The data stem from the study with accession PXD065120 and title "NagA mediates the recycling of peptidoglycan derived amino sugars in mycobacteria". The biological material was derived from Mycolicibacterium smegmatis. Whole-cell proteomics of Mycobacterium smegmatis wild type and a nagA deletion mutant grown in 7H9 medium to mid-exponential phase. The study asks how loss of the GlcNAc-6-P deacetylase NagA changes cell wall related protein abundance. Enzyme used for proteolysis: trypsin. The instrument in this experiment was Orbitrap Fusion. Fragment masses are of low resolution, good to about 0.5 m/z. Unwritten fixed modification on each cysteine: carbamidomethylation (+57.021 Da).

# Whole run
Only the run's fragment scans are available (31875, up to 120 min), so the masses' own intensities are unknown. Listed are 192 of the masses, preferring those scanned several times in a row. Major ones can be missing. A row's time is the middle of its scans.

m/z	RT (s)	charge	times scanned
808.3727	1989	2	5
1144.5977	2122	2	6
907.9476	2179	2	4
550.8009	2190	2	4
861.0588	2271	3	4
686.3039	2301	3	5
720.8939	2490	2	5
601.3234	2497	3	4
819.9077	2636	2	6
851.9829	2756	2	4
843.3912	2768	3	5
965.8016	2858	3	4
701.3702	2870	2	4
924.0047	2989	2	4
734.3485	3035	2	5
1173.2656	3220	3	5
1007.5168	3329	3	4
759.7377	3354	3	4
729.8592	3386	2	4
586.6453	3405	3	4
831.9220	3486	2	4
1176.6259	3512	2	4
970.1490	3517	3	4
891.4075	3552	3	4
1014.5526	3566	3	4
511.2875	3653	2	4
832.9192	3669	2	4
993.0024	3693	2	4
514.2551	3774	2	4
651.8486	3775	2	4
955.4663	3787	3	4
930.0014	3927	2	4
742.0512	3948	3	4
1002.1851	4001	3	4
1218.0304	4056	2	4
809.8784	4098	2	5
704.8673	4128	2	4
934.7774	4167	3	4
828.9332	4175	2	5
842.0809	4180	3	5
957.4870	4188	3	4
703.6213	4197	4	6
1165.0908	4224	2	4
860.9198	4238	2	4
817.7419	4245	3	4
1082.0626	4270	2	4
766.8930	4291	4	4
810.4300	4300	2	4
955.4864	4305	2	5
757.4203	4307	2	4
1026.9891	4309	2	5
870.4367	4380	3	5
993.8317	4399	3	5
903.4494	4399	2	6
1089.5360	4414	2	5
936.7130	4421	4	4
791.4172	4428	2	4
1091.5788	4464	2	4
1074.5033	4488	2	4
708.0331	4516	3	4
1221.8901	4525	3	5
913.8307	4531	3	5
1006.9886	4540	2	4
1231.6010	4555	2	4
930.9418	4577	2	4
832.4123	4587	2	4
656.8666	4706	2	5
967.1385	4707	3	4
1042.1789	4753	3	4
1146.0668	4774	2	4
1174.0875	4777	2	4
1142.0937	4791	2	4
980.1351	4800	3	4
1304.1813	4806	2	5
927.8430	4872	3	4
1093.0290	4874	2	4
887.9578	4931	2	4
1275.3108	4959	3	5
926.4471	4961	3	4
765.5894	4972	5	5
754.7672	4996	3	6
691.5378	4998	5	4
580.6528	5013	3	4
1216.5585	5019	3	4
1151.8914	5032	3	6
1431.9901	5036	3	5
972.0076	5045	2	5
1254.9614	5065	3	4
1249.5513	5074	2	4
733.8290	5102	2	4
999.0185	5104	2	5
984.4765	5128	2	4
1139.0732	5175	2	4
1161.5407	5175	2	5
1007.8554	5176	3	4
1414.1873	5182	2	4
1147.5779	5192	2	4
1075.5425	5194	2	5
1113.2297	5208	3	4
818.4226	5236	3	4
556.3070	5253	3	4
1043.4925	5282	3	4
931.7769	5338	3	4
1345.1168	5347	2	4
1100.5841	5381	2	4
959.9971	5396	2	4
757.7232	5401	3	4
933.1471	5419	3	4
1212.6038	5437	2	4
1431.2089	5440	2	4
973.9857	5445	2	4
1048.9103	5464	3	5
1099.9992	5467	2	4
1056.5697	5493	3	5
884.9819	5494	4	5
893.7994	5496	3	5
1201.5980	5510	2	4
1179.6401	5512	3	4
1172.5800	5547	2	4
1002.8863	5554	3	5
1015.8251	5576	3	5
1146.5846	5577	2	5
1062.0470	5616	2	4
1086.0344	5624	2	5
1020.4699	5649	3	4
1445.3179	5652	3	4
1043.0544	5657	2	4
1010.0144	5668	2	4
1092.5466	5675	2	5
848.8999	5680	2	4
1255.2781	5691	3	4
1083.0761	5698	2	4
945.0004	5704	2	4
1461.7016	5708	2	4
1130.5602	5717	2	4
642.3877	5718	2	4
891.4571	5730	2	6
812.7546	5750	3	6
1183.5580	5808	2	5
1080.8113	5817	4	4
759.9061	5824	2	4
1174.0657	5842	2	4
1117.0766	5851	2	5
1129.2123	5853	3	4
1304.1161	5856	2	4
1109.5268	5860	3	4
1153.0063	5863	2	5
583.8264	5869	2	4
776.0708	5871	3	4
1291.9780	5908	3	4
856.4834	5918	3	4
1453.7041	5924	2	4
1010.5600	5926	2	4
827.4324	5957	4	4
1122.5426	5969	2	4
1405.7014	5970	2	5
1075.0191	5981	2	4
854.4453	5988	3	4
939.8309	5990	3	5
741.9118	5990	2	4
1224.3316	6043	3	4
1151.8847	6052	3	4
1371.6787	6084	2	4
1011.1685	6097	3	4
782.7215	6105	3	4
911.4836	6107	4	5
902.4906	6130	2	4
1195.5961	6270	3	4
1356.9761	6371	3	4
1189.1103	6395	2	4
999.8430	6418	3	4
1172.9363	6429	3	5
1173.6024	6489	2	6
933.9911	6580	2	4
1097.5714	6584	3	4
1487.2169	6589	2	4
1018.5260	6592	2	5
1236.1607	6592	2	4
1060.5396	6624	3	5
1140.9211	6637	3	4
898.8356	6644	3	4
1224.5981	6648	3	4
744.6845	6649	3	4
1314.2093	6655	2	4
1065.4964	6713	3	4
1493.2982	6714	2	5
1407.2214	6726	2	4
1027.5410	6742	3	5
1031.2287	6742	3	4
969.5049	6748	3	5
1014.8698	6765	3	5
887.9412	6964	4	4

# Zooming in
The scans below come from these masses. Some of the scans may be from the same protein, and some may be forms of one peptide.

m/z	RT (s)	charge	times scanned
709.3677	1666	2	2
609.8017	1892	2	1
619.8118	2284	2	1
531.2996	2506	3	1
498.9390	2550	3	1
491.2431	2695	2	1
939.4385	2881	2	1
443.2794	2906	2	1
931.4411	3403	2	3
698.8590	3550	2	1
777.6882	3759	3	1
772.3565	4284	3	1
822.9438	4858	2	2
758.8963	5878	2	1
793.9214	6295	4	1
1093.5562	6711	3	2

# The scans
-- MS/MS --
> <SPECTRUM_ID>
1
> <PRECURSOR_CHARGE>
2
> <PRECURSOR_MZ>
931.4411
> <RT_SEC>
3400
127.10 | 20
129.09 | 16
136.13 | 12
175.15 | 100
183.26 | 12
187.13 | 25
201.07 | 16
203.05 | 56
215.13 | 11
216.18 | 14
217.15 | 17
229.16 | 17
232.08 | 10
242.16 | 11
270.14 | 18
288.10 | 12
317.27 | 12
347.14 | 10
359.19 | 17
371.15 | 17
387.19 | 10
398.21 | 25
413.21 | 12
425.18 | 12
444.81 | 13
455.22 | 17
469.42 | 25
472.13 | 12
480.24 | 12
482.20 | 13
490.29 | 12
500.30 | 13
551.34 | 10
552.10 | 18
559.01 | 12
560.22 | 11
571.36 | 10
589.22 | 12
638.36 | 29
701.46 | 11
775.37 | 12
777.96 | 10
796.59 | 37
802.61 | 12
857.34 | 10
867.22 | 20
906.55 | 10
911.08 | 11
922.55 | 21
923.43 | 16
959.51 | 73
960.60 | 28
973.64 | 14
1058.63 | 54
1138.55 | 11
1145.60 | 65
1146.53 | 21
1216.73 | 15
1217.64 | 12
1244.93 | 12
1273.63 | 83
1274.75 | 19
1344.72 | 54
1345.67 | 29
Assigned peaks: 317.27 y3 +AAR, 551.34 y5 +AY, 638.36 y6 +S, 796.59 y8 +SA, 959.51 y9 +Y, 1058.63 y10 +V, 1145.60 y11 +S, 1216.73 y12 +A, 1273.63 y13 +G, 1344.72 y14 +A, 203.05 b2 +AM, 589.22 b6, 229.16 y2-NH3, 371.15 b4-H2O, 500.30 b5-H2O, 571.36 b6-H2O, 490.29 a5, 175.15 y1 or a2, 480.24 y4 or y9(2+), 922.55 precursor-H2O(2+), 136.13 Imm-Y, 960.60 y9 13C, 1146.53 y11 13C, 1217.64 y12 13C, 1274.75 y13 13C, 1345.67 y14 13C
Match: AMVSEAGASVYSASAYAAR
Estimated confidence: secure
Competing matches: none
Protein: RNA binding protein, contains S1 domain (Putative transcriptional accessory protein, RNA binding) (MSMEI_2765, I7G9M1)

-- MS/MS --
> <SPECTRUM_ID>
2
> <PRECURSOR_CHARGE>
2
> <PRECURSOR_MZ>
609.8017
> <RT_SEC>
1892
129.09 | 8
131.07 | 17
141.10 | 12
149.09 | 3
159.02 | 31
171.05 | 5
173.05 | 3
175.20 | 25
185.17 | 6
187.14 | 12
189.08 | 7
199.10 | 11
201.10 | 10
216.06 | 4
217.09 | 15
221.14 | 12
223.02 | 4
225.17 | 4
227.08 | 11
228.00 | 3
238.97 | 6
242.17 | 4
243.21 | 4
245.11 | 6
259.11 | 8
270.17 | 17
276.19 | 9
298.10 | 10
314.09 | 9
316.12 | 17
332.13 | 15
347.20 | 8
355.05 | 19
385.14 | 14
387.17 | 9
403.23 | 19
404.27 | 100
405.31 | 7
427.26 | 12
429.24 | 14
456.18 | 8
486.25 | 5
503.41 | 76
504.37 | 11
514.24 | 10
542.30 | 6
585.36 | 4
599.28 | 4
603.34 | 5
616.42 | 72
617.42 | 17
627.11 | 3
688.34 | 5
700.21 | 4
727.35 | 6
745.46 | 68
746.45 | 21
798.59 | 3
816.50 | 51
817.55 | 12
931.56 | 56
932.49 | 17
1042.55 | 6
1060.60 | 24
Assigned peaks: 175.20 y1 +R, 276.19 y2 +T, 347.20 y3 +A, 404.27 y4 +G, 503.41 y5 +V, 616.42 y6 +L, 745.46 y7 +E, 816.50 y8 +A, 931.56 y9 +D, 1060.60 y10 +E, 159.02 b2 +AS, 403.23 b4 +ED, 603.34 b6 +AE, 259.11 y2-NH3, 387.17 y4-NH3, 486.25 y5-NH3, 798.59 y8-H2O, 1042.55 y10-H2O, 141.10 b2-H2O, 270.17 b3-H2O, 385.14 b4-H2O, 456.18 b5-H2O, 585.36 b6-H2O, 131.07 a2, 688.34 a7, 405.31 y4 13C, 504.37 y5 13C, 617.42 y6 13C, 746.45 y7 13C, 817.55 y8 13C, 932.49 y9 13C
Match: ASEDAELVGATR
Estimated confidence: secure
Competing matches: none
Protein: RNA binding protein, contains S1 domain (Putative transcriptional accessory protein, RNA binding) (MSMEI_2765, I7G9M1)

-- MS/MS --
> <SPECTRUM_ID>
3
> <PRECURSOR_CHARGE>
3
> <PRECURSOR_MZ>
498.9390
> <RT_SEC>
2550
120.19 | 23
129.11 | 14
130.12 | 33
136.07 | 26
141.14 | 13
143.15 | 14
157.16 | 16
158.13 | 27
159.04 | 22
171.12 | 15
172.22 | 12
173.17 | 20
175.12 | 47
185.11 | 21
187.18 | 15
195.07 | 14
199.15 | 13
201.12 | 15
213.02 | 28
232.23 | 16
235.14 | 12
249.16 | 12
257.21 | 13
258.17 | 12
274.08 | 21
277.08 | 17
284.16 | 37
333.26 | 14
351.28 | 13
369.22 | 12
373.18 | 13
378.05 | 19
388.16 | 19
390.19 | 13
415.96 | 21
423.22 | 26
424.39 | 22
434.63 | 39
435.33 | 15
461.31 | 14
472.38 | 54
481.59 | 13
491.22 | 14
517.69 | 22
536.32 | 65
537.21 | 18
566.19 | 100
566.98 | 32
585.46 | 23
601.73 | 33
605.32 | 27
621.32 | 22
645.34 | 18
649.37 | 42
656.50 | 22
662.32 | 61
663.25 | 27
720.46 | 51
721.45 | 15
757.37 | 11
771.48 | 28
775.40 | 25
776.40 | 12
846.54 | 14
Assigned peaks: 175.12 y1 +R, 333.26 y3 +AS, 491.22 y5 +GT, 605.32 y6 +N, 662.32 y7 +G, 775.40 y8 +I, 388.16 y8(2+), 846.54 y9 +A, 601.73 y12(2+) +ELI, 195.07 b2 +HG, 423.22 b4 +VE, 536.32 b5 +L, 649.37 b6 +I, 720.46 b7 +A, 157.16 y1-H2O, 158.13 y1-NH3, 537.21 b5 13C, 663.25 y7 13C, 721.45 b7 13C, 776.40 y8 13C
Match: HGVELIAIGNGTASR
Estimated confidence: secure
Competing matches: none
Protein: RNA binding protein, contains S1 domain (Putative transcriptional accessory protein, RNA binding) (MSMEI_2765, I7G9M1)

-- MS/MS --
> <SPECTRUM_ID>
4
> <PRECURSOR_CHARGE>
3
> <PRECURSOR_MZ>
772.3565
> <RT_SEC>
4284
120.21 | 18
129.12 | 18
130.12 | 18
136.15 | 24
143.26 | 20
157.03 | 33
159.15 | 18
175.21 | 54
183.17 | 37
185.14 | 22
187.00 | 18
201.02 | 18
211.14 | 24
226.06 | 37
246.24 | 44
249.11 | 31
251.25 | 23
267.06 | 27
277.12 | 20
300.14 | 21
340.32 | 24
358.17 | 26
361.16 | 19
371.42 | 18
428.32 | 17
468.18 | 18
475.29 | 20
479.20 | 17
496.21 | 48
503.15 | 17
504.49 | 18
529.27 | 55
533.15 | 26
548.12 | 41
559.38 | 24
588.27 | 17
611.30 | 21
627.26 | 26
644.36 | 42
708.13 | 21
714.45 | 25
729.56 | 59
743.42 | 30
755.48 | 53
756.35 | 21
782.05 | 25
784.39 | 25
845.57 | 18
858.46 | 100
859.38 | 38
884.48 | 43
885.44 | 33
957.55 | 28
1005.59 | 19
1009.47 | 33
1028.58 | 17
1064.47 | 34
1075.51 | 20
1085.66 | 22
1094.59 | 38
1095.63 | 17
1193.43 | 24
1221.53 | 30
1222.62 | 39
Assigned peaks: 175.21 y1 +R, 496.21 y4 +PSH, 627.26 y5 +M, 755.48 y6 +Q, 884.48 y7 +E, 1094.59 y9 +PL, 548.12 y9(2+), 858.46 b6, 1005.59 b7 +F, 1221.53 b9 +SE, 611.30 b9(2+), 157.03 y1-H2O or y2(2+), 729.56 y12(2+) or b5, 1075.51 b8-NH3 or y17-H2O(2+), 120.21 Imm-F, 136.15 Imm-Y, 756.35 y6 13C, 859.38 b6 13C, 1095.63 y9 13C
Match: FRDYFEFSEPLEQMPSHR
Estimated confidence: secure
Competing matches: none
Protein: RNA binding protein, contains S1 domain (Putative transcriptional accessory protein, RNA binding) (MSMEI_2765, I7G9M1)

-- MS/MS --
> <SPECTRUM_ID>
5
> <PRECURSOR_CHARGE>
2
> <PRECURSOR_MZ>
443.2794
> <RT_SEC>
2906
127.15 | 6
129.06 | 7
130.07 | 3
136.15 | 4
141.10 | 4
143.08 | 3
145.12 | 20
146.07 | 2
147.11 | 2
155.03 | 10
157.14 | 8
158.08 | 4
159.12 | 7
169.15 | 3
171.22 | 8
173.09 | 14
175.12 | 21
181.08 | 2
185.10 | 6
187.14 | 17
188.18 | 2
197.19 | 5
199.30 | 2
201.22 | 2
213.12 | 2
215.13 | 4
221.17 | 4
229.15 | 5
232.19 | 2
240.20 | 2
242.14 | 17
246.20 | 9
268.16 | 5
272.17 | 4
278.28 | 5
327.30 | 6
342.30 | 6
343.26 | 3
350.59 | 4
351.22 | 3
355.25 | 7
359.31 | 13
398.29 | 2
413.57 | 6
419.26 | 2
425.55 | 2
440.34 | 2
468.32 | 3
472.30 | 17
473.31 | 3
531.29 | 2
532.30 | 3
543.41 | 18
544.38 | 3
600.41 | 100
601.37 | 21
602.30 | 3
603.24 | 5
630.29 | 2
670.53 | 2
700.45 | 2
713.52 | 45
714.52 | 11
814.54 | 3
Assigned peaks: 175.12 y1 +R, 246.20 y2 +A, 359.31 y3 +I, 472.30 y4 +L, 543.41 y5 +A, 600.41 y6 +G, 713.52 y7 +L, 814.54 y8 +T, 173.09 b2 +AT, 343.26 b4 +LG, 157.14 y1-H2O, 229.15 y2-NH3, 342.30 y3-NH3, 155.03 b2-H2O, 268.16 b3-H2O, 145.12 a2, 473.31 y4 13C, 544.38 y5 13C, 601.37 y6 13C, 714.52 y7 13C
Match: ATLGALIAR
Estimated confidence: secure
Competing matches: none
Protein: RNA binding protein, contains S1 domain (Putative transcriptional accessory protein, RNA binding) (MSMEI_2765, I7G9M1)

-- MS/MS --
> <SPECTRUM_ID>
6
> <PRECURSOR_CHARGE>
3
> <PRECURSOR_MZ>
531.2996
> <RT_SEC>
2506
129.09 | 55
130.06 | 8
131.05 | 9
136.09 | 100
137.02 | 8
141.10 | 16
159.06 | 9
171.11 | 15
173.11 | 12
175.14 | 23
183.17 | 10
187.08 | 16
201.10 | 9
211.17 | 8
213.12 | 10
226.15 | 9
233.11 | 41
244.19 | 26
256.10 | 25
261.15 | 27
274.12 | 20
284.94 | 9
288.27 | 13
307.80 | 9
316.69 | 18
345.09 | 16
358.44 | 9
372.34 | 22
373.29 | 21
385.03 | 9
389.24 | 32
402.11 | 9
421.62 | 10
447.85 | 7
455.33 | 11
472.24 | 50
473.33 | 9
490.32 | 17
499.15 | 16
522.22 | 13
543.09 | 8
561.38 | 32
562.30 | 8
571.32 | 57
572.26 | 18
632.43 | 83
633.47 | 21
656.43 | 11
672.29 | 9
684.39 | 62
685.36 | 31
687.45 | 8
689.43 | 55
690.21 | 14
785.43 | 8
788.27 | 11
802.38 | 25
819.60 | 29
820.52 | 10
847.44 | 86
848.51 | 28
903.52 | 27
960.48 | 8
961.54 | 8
Assigned peaks: 244.19 y2 +PK, 372.34 y3 +K, 632.43 y5 +PY, 316.69 y5(2+), 571.32 b5, 684.39 b6 +I, 847.44 b7 +Y, 960.48 b8 +L, 129.09 y1-H2O, 226.15 y2-H2O, 211.17 b2-NH3, 136.09 Imm-Y, 572.26 b5 13C, 685.36 b6 13C, 848.51 b7 13C
Match: ARVEDIYLPYKPK
Estimated confidence: secure
Competing matches: none
Protein: RNA binding protein, contains S1 domain (Putative transcriptional accessory protein, RNA binding) (MSMEI_2765, I7G9M1)

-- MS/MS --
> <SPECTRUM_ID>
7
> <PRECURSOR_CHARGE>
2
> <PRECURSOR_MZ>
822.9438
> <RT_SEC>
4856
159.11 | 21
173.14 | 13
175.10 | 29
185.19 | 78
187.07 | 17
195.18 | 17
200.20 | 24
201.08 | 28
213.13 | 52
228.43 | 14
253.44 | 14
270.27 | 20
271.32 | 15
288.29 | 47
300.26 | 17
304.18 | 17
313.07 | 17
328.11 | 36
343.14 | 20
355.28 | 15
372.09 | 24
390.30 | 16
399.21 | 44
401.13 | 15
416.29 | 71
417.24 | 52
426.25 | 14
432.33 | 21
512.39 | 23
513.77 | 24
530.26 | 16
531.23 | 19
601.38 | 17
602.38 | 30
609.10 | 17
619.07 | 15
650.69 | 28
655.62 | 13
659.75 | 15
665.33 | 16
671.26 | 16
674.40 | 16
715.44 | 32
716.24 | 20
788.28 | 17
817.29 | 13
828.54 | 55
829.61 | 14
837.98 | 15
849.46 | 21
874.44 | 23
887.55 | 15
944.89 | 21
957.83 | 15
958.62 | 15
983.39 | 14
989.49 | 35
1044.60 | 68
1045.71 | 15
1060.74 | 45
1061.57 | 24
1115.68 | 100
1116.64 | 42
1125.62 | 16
Assigned peaks: 416.29 y3 +IRK, 531.23 y4 +D, 602.38 y5 +A, 715.44 y6 +I, 828.54 y7 +L, 1044.60 y9 +SE, 1115.68 y10 +A, 650.69 y12(2+) +AL, 530.26 b5, 601.38 b6 +A, 817.29 b8 +SE, 213.13 b2-H2O, 328.11 b3-H2O, 399.21 b4-H2O, 829.61 y7 13C, 1045.71 y9 13C, 1116.64 y10 13C
Match: ETDALASELIADIRK
Estimated confidence: secure
Competing matches: none
Protein: RNA binding protein, contains S1 domain (Putative transcriptional accessory protein, RNA binding) (MSMEI_2765, I7G9M1)

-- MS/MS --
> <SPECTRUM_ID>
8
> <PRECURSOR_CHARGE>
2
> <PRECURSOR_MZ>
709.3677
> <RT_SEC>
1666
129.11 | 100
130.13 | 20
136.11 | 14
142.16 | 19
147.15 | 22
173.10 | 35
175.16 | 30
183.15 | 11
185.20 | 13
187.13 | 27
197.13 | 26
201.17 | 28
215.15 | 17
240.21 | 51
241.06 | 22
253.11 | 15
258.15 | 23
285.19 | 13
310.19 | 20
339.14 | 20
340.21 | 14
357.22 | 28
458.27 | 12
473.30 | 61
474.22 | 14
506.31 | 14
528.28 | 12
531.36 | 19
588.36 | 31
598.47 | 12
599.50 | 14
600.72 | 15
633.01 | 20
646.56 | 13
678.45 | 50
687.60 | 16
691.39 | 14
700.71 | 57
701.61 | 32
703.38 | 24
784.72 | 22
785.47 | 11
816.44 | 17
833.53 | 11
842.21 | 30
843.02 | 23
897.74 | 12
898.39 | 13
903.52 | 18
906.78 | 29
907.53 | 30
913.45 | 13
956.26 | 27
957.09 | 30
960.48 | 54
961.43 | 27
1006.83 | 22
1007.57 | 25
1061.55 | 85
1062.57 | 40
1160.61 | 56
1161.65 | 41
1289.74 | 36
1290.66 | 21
Assigned peaks: 175.16 y1 +R, 473.30 y4 +GQL, 588.36 y5 +D, 703.38 y6 +D, 816.44 y7 +L, 903.52 y8 +S, 960.48 y9 +G, 1061.55 y10 +T, 531.36 y10(2+), 1160.61 y11 +V, 1289.74 y12 +E, 258.15 b2 +KE, 357.22 b3 +V, 458.27 b4 +T, 240.21 b2-H2O, 339.14 b3-H2O, 700.71 precursor-H2O(2+), 474.22 y4 13C, 961.43 y9 13C, 1062.57 y10 13C, 1161.65 y11 13C, 1290.66 y12 13C
Match: KEVTGSLDDGQLR
Estimated confidence: secure
Competing matches: none
Protein: RNA binding protein, contains S1 domain (Putative transcriptional accessory protein, RNA binding) (MSMEI_2765, I7G9M1)

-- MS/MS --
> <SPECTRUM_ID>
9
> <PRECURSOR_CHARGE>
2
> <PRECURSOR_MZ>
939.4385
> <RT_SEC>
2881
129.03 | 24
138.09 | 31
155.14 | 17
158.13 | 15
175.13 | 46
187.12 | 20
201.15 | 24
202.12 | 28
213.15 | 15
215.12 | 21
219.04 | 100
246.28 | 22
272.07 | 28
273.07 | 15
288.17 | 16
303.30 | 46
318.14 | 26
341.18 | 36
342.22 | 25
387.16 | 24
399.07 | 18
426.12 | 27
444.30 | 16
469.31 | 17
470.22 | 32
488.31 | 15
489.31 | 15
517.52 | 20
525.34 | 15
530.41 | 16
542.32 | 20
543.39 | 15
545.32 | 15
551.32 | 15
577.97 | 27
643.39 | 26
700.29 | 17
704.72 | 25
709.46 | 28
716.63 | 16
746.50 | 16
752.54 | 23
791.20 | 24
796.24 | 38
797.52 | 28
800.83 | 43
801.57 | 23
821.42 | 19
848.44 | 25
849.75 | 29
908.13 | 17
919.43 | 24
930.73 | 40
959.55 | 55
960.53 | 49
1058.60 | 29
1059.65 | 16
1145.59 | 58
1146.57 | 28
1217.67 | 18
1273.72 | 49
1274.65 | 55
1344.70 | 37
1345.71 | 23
Relative to scan 1, the neutral mass is about 15.99 Da heavier. Recurring here: that scan's y5, y8, y9, y10, y11, y13 and y14. Shifted by that mass: that scan's b2 to 219.04.
Assigned peaks: 175.13 y1 +R, 246.28 y2 +A, 551.32 y5 +AYA, 709.46 y7 +AS, 796.24 y8 +S, 959.55 y9 +Y, 1058.60 y10 +V, 1145.59 y11 +S, 1273.72 y13 +GA, 1344.70 y14 +A, 219.04 b2 +AM[Oxidation], 318.14 b3 +V, 919.43 b10, 158.13 y1-NH3, 201.15 b2-H2O, 387.16 b4-H2O, 930.73 precursor-H2O(2+), 1059.65 y10 13C, 1146.57 y11 13C, 1345.71 y14 13C
Match: AM[Oxidation]VSEAGASVYSASAYAAR
Estimated confidence: secure
Competing matches: none
Protein: RNA binding protein, contains S1 domain (Putative transcriptional accessory protein, RNA binding) (MSMEI_2765, I7G9M1)

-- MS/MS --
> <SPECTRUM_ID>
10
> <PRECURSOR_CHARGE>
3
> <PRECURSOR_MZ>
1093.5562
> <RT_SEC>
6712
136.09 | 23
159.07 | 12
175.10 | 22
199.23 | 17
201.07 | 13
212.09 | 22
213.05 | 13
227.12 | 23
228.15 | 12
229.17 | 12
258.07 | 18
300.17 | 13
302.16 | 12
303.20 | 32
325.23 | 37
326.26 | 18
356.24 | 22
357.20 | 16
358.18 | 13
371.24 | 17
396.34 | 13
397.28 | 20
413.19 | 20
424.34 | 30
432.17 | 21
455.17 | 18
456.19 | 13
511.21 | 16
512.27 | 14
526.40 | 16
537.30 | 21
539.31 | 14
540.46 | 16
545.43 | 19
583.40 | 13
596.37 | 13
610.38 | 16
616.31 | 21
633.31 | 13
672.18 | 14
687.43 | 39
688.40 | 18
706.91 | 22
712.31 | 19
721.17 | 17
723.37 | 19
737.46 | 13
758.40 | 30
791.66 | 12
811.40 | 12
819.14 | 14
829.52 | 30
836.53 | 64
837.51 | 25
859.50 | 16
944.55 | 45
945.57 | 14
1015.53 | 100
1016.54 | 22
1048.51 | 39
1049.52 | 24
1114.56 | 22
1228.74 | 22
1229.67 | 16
Assigned peaks: 175.10 y1 +R, 303.20 y3 +GA, 432.17 y4 +E, 545.43 y5 +L, 616.31 y6 +A, 687.43 y7 +A, 758.40 y8 +A, 829.52 y9 +A, 944.55 y10 +D, 1015.53 y11 +A, 1114.56 y12 +V, 1228.74 y13 +N, 227.12 b2 +LL, 413.19 b4 +AD, 737.46 b7 +PNL, 836.53 b8 +V, 199.23 a2, 596.37 a6 or b11(2+), 688.40 y7 13C, 837.51 b8 13C, 945.57 y10 13C, 1016.54 y11 13C, 1229.67 y13 13C
Match: LLADPNLVPEEVAGEFLNENVADAAAALEGAR
Estimated confidence: secure
Competing matches: none
Protein: RNA binding protein, contains S1 domain (Putative transcriptional accessory protein, RNA binding) (MSMEI_2765, I7G9M1)

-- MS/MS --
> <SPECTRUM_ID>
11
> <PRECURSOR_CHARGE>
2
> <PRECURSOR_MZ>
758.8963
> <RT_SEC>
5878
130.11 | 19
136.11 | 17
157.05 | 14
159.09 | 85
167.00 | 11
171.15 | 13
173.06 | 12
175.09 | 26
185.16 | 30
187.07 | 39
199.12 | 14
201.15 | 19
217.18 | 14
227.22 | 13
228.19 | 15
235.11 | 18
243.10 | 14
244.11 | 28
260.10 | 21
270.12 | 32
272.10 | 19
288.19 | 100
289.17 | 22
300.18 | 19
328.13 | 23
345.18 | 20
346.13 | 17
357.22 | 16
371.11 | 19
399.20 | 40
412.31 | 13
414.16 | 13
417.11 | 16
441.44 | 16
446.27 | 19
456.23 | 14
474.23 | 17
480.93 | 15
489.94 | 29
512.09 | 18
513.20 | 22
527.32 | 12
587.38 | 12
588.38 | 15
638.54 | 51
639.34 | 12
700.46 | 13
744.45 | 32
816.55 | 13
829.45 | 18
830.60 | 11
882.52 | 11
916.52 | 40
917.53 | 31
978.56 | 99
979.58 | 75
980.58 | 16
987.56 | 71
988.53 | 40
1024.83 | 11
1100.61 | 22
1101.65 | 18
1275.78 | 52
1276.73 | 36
Against scan 7, the neutral mass is about 128.10 Da lighter. Moved by the same mass: that scan's y3 to 288.19 (y2 here), y5 to 474.23 (y4 here), y6 to 587.38 (y5 here), y7 to 700.46 (y6 here), y9 to 916.52 (y8 here).
Assigned peaks: 175.09 y1 +R, 288.19 y2 +I, 474.23 y4 +AD, 587.38 y5 +I, 700.46 y6 +L, 829.45 y7 +E, 916.52 y8 +S, 987.56 y9 +A, 1100.61 y10 +L, 346.13 b3 +ETD, 417.11 b4 +A, 157.05 y1-H2O, 270.12 y2-H2O, 456.23 y4-H2O, 328.13 b3-H2O, 399.20 b4-H2O, 830.60 y7 13C, 988.53 y9 13C, 1101.65 y10 13C
Match: ETDALASELIADIR
Estimated confidence: secure
Competing matches: none
Protein: RNA binding protein, contains S1 domain (Putative transcriptional accessory protein, RNA binding) (MSMEI_2765, I7G9M1)

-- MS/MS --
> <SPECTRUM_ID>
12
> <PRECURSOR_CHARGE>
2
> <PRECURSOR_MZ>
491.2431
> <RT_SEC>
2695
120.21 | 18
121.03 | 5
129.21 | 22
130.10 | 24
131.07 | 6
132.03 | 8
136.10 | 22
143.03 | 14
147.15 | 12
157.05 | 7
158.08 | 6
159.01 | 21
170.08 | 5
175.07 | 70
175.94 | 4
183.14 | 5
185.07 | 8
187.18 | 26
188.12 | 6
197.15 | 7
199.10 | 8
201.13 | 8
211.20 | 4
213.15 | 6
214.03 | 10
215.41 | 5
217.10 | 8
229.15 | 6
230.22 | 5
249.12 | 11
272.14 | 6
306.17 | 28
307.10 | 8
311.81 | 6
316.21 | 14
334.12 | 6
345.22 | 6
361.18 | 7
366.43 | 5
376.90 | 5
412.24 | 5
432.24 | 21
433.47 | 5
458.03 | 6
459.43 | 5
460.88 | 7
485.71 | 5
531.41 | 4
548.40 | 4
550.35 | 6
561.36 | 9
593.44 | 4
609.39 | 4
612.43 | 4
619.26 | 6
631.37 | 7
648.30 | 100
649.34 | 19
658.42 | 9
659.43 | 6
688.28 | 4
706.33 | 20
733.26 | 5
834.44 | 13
Assigned peaks: 175.07 y1 +R, 432.24 y4 +GSL, 561.36 y5 +E, 648.30 y6 +S, 834.44 y7 +W, 334.12 b2 +FW, 550.35 b4 +SE, 157.05 y1-H2O, 631.37 y6-NH3, 316.21 b2-H2O, 306.17 a2, 159.01 Imm-W, 649.34 y6 13C
Match: FWSEGSLR
Estimated confidence: secure
Competing matches: none
Protein: RNA binding protein, contains S1 domain (Putative transcriptional accessory protein, RNA binding) (MSMEI_2765, I7G9M1)

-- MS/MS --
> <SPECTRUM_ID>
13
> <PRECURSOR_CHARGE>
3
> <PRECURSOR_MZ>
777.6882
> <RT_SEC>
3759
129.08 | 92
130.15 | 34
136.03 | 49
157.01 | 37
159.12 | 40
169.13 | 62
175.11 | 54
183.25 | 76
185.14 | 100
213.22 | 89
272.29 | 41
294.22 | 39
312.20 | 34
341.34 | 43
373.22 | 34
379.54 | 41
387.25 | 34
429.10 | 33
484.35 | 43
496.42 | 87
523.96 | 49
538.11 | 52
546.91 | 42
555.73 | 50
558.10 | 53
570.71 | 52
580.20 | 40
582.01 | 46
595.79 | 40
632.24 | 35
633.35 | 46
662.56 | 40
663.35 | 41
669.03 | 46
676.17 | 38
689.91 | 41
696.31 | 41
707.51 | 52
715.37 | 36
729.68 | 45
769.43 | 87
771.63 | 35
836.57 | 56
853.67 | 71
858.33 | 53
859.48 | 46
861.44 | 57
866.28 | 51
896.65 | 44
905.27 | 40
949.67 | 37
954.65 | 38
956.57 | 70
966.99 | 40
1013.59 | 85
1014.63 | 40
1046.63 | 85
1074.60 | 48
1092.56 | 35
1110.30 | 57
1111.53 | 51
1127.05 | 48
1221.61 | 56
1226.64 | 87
Compared with scan 4, this peptide measures about 16.00 Da heavier. Shared peaks include that scan's b6, b9, y1 and y4. Shifted by that mass, divided by the ion's charge: scan 4's y9(2+) to 555.73.
Assigned peaks: 175.11 y1 +R, 312.20 y2 +H, 496.42 y4 +PS, 1013.59 y8, 555.73 y9(2+) +P, 858.33 b6, 1221.61 b9 +FSE, 966.99 b15(2+), 294.22 y2-H2O, 1092.56 b8 or y17(2+), 136.03 Imm-Y
Match: FRDYFEFSEPLEQM[Oxidation]PSHR
Estimated confidence: secure
Competing matches: none
Protein: RNA binding protein, contains S1 domain (Putative transcriptional accessory protein, RNA binding) (MSMEI_2765, I7G9M1)

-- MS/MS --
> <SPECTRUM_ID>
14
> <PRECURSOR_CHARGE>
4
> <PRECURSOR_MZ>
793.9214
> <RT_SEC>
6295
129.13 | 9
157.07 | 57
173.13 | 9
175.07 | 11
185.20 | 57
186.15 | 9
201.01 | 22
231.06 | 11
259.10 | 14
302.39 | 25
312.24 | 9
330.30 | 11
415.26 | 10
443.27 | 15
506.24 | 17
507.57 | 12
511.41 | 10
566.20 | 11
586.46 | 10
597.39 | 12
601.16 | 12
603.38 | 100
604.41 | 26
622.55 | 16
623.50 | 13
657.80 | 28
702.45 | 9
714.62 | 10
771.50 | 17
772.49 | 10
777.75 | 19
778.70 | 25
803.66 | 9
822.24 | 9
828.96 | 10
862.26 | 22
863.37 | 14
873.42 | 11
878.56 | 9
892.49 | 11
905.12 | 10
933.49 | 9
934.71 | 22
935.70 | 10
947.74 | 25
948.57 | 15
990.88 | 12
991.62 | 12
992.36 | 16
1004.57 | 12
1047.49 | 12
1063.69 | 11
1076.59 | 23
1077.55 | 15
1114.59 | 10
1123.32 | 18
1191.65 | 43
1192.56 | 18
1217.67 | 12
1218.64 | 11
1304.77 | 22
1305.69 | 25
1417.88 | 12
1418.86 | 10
Assigned peaks: 175.07 y1 +R, 506.24 y4 +FIA, 603.38 y5 +P, 302.39 y5(2+), 702.45 y6 +V, 803.66 y7 +T, 1076.59 y10 +EGS, 1191.65 y11 +D, 1304.77 y12 +L, 1417.88 y13 +L, 1123.32 y21(2+), 185.20 b2 +LA, 443.27 b4 +EE, 597.39 b11(2+), 878.56 b17(2+), 991.62 b19(2+) +LL, 1047.49 b10-H2O, 415.26 a4, 771.50 a8, 157.07 y1-H2O or a2, 604.41 y5 13C, 1077.55 y10 13C, 1192.56 y11 13C, 1418.86 y13 13C
Match: LAEELSVGEHQVAAAIHLLDEGSTVPFIAR
Estimated confidence: secure
Competing matches: none
Protein: RNA binding protein, contains S1 domain (Putative transcriptional accessory protein, RNA binding) (MSMEI_2765, I7G9M1)

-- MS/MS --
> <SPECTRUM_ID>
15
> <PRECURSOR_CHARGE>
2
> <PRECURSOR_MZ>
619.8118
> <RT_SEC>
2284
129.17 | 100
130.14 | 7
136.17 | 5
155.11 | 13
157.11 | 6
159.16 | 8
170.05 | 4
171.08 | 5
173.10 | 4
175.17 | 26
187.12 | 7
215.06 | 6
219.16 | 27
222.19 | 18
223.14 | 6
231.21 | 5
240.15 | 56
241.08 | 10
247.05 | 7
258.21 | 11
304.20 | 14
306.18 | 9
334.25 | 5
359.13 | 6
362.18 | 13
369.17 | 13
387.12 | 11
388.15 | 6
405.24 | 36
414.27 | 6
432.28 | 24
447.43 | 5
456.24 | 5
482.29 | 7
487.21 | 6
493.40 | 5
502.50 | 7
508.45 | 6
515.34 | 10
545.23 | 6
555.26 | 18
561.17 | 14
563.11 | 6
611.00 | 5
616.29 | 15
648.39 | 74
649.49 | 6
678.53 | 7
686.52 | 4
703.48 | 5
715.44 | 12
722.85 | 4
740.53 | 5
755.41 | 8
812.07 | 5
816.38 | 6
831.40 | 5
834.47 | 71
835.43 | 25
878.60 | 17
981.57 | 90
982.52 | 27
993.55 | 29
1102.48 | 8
Compared with scan 12, the neutral mass is about 257.14 Da heavier. Recurring here: scan 12's y1, y4, y6 and y7.
Assigned peaks: 175.17 y1 +R, 432.28 y4 +GSL, 648.39 y6 +SE, 834.47 y7 +W, 981.57 y8 +F, 555.26 y9(2+) +K, 258.21 b2 +EK, 405.24 b3 +F, 157.11 y1-H2O, 414.27 y4-H2O, 816.38 y7-H2O, 240.15 b2-H2O, 387.12 b3-H2O, 611.00 precursor-H2O(2+), 159.16 Imm-W, 649.49 y6 13C, 835.43 y7 13C, 982.52 y8 13C
Match: EKFWSEGSLR
Estimated confidence: secure
Competing matches: none
Protein: RNA binding protein, contains S1 domain (Putative transcriptional accessory protein, RNA binding) (MSMEI_2765, I7G9M1)

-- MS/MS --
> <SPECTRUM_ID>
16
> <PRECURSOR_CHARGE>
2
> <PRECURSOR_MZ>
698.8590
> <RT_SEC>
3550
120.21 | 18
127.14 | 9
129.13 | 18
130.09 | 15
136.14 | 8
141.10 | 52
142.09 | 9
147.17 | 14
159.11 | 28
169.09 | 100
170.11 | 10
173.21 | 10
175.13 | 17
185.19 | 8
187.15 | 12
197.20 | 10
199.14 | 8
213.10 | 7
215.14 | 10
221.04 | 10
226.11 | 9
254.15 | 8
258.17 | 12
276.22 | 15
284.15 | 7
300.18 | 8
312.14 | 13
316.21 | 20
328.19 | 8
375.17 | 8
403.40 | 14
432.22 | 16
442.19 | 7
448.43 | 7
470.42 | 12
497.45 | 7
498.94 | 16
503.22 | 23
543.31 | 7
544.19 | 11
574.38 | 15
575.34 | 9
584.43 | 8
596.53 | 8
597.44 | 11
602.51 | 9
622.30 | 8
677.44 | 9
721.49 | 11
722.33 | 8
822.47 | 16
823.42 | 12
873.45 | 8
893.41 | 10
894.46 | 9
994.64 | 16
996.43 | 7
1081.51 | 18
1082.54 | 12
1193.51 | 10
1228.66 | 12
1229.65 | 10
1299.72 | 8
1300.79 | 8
Assigned peaks: 147.17 y1 +K, 276.22 y2 +E, 432.22 y4 +GV, 503.22 y5 +A, 574.38 y6 +A, 721.49 y7 +F, 822.47 y8 +T, 893.41 y9 +A, 994.64 y10 +T, 1081.51 y11 +S, 1228.66 y12 +F, 1299.72 y13 +A, 169.09 b2 +PA, 316.21 b3 +F, 575.34 b6 +STA, 129.13 y1-H2O, 258.17 y2-H2O, 141.10 a2, 120.21 Imm-F, 1082.54 y11 13C, 1229.65 y12 13C, 1300.79 y13 13C
Match: PAFSTATFAAGVEK
Estimated confidence: secure
Competing matches: none
Protein: RNA binding protein, contains S1 domain (Putative transcriptional accessory protein, RNA binding) (MSMEI_2765, I7G9M1)

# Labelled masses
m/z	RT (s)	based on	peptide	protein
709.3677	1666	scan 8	KEVTGSLDDGQLR	RNA binding protein, contains S1 domain (Putative transcriptional accessory protein, RNA binding) (I7G9M1)
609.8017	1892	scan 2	ASEDAELVGATR	RNA binding protein, contains S1 domain (Putative transcriptional accessory protein, RNA binding) (I7G9M1)
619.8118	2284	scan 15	EKFWSEGSLR	RNA binding protein, contains S1 domain (Putative transcriptional accessory protein, RNA binding) (I7G9M1)
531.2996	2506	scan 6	ARVEDIYLPYKPK	RNA binding protein, contains S1 domain (Putative transcriptional accessory protein, RNA binding) (I7G9M1)
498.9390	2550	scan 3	HGVELIAIGNGTASR	RNA binding protein, contains S1 domain (Putative transcriptional accessory protein, RNA binding) (I7G9M1)
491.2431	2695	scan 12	FWSEGSLR	RNA binding protein, contains S1 domain (Putative transcriptional accessory protein, RNA binding) (I7G9M1)
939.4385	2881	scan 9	AM[Oxidation]VSEAGASVYSASAYAAR	RNA binding protein, contains S1 domain (Putative transcriptional accessory protein, RNA binding) (I7G9M1)
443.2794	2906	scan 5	ATLGALIAR	RNA binding protein, contains S1 domain (Putative transcriptional accessory protein, RNA binding) (I7G9M1)
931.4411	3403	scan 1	AMVSEAGASVYSASAYAAR	RNA binding protein, contains S1 domain (Putative transcriptional accessory protein, RNA binding) (I7G9M1)
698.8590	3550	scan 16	PAFSTATFAAGVEK	RNA binding protein, contains S1 domain (Putative transcriptional accessory protein, RNA binding) (I7G9M1)
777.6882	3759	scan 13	FRDYFEFSEPLEQM[Oxidation]PSHR	RNA binding protein, contains S1 domain (Putative transcriptional accessory protein, RNA binding) (I7G9M1)
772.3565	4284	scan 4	FRDYFEFSEPLEQMPSHR	RNA binding protein, contains S1 domain (Putative transcriptional accessory protein, RNA binding) (I7G9M1)
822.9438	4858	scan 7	ETDALASELIADIRK	RNA binding protein, contains S1 domain (Putative transcriptional accessory protein, RNA binding) (I7G9M1)
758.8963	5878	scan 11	ETDALASELIADIR	RNA binding protein, contains S1 domain (Putative transcriptional accessory protein, RNA binding) (I7G9M1)
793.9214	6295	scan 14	LAEELSVGEHQVAAAIHLLDEGSTVPFIAR	RNA binding protein, contains S1 domain (Putative transcriptional accessory protein, RNA binding) (I7G9M1)
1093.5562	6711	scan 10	LLADPNLVPEEVAGEFLNENVADAAAALEGAR	RNA binding protein, contains S1 domain (Putative transcriptional accessory protein, RNA binding) (I7G9M1)

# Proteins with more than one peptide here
- Scans 1, 2, 3, 4, 5, 6, 7, 8, 9, 10, 11, 12, 13, 14, 15 and 16: 14 peptides of RNA binding protein, contains S1 domain (Putative transcriptional accessory protein, RNA binding) (MSMEI_2765, I7G9M1). These scans cover residues 21-50, 53-65, 109-121, 141-172, 179-200, 217-234, 377-415, 424-442 and 642-655 of its 800 residues.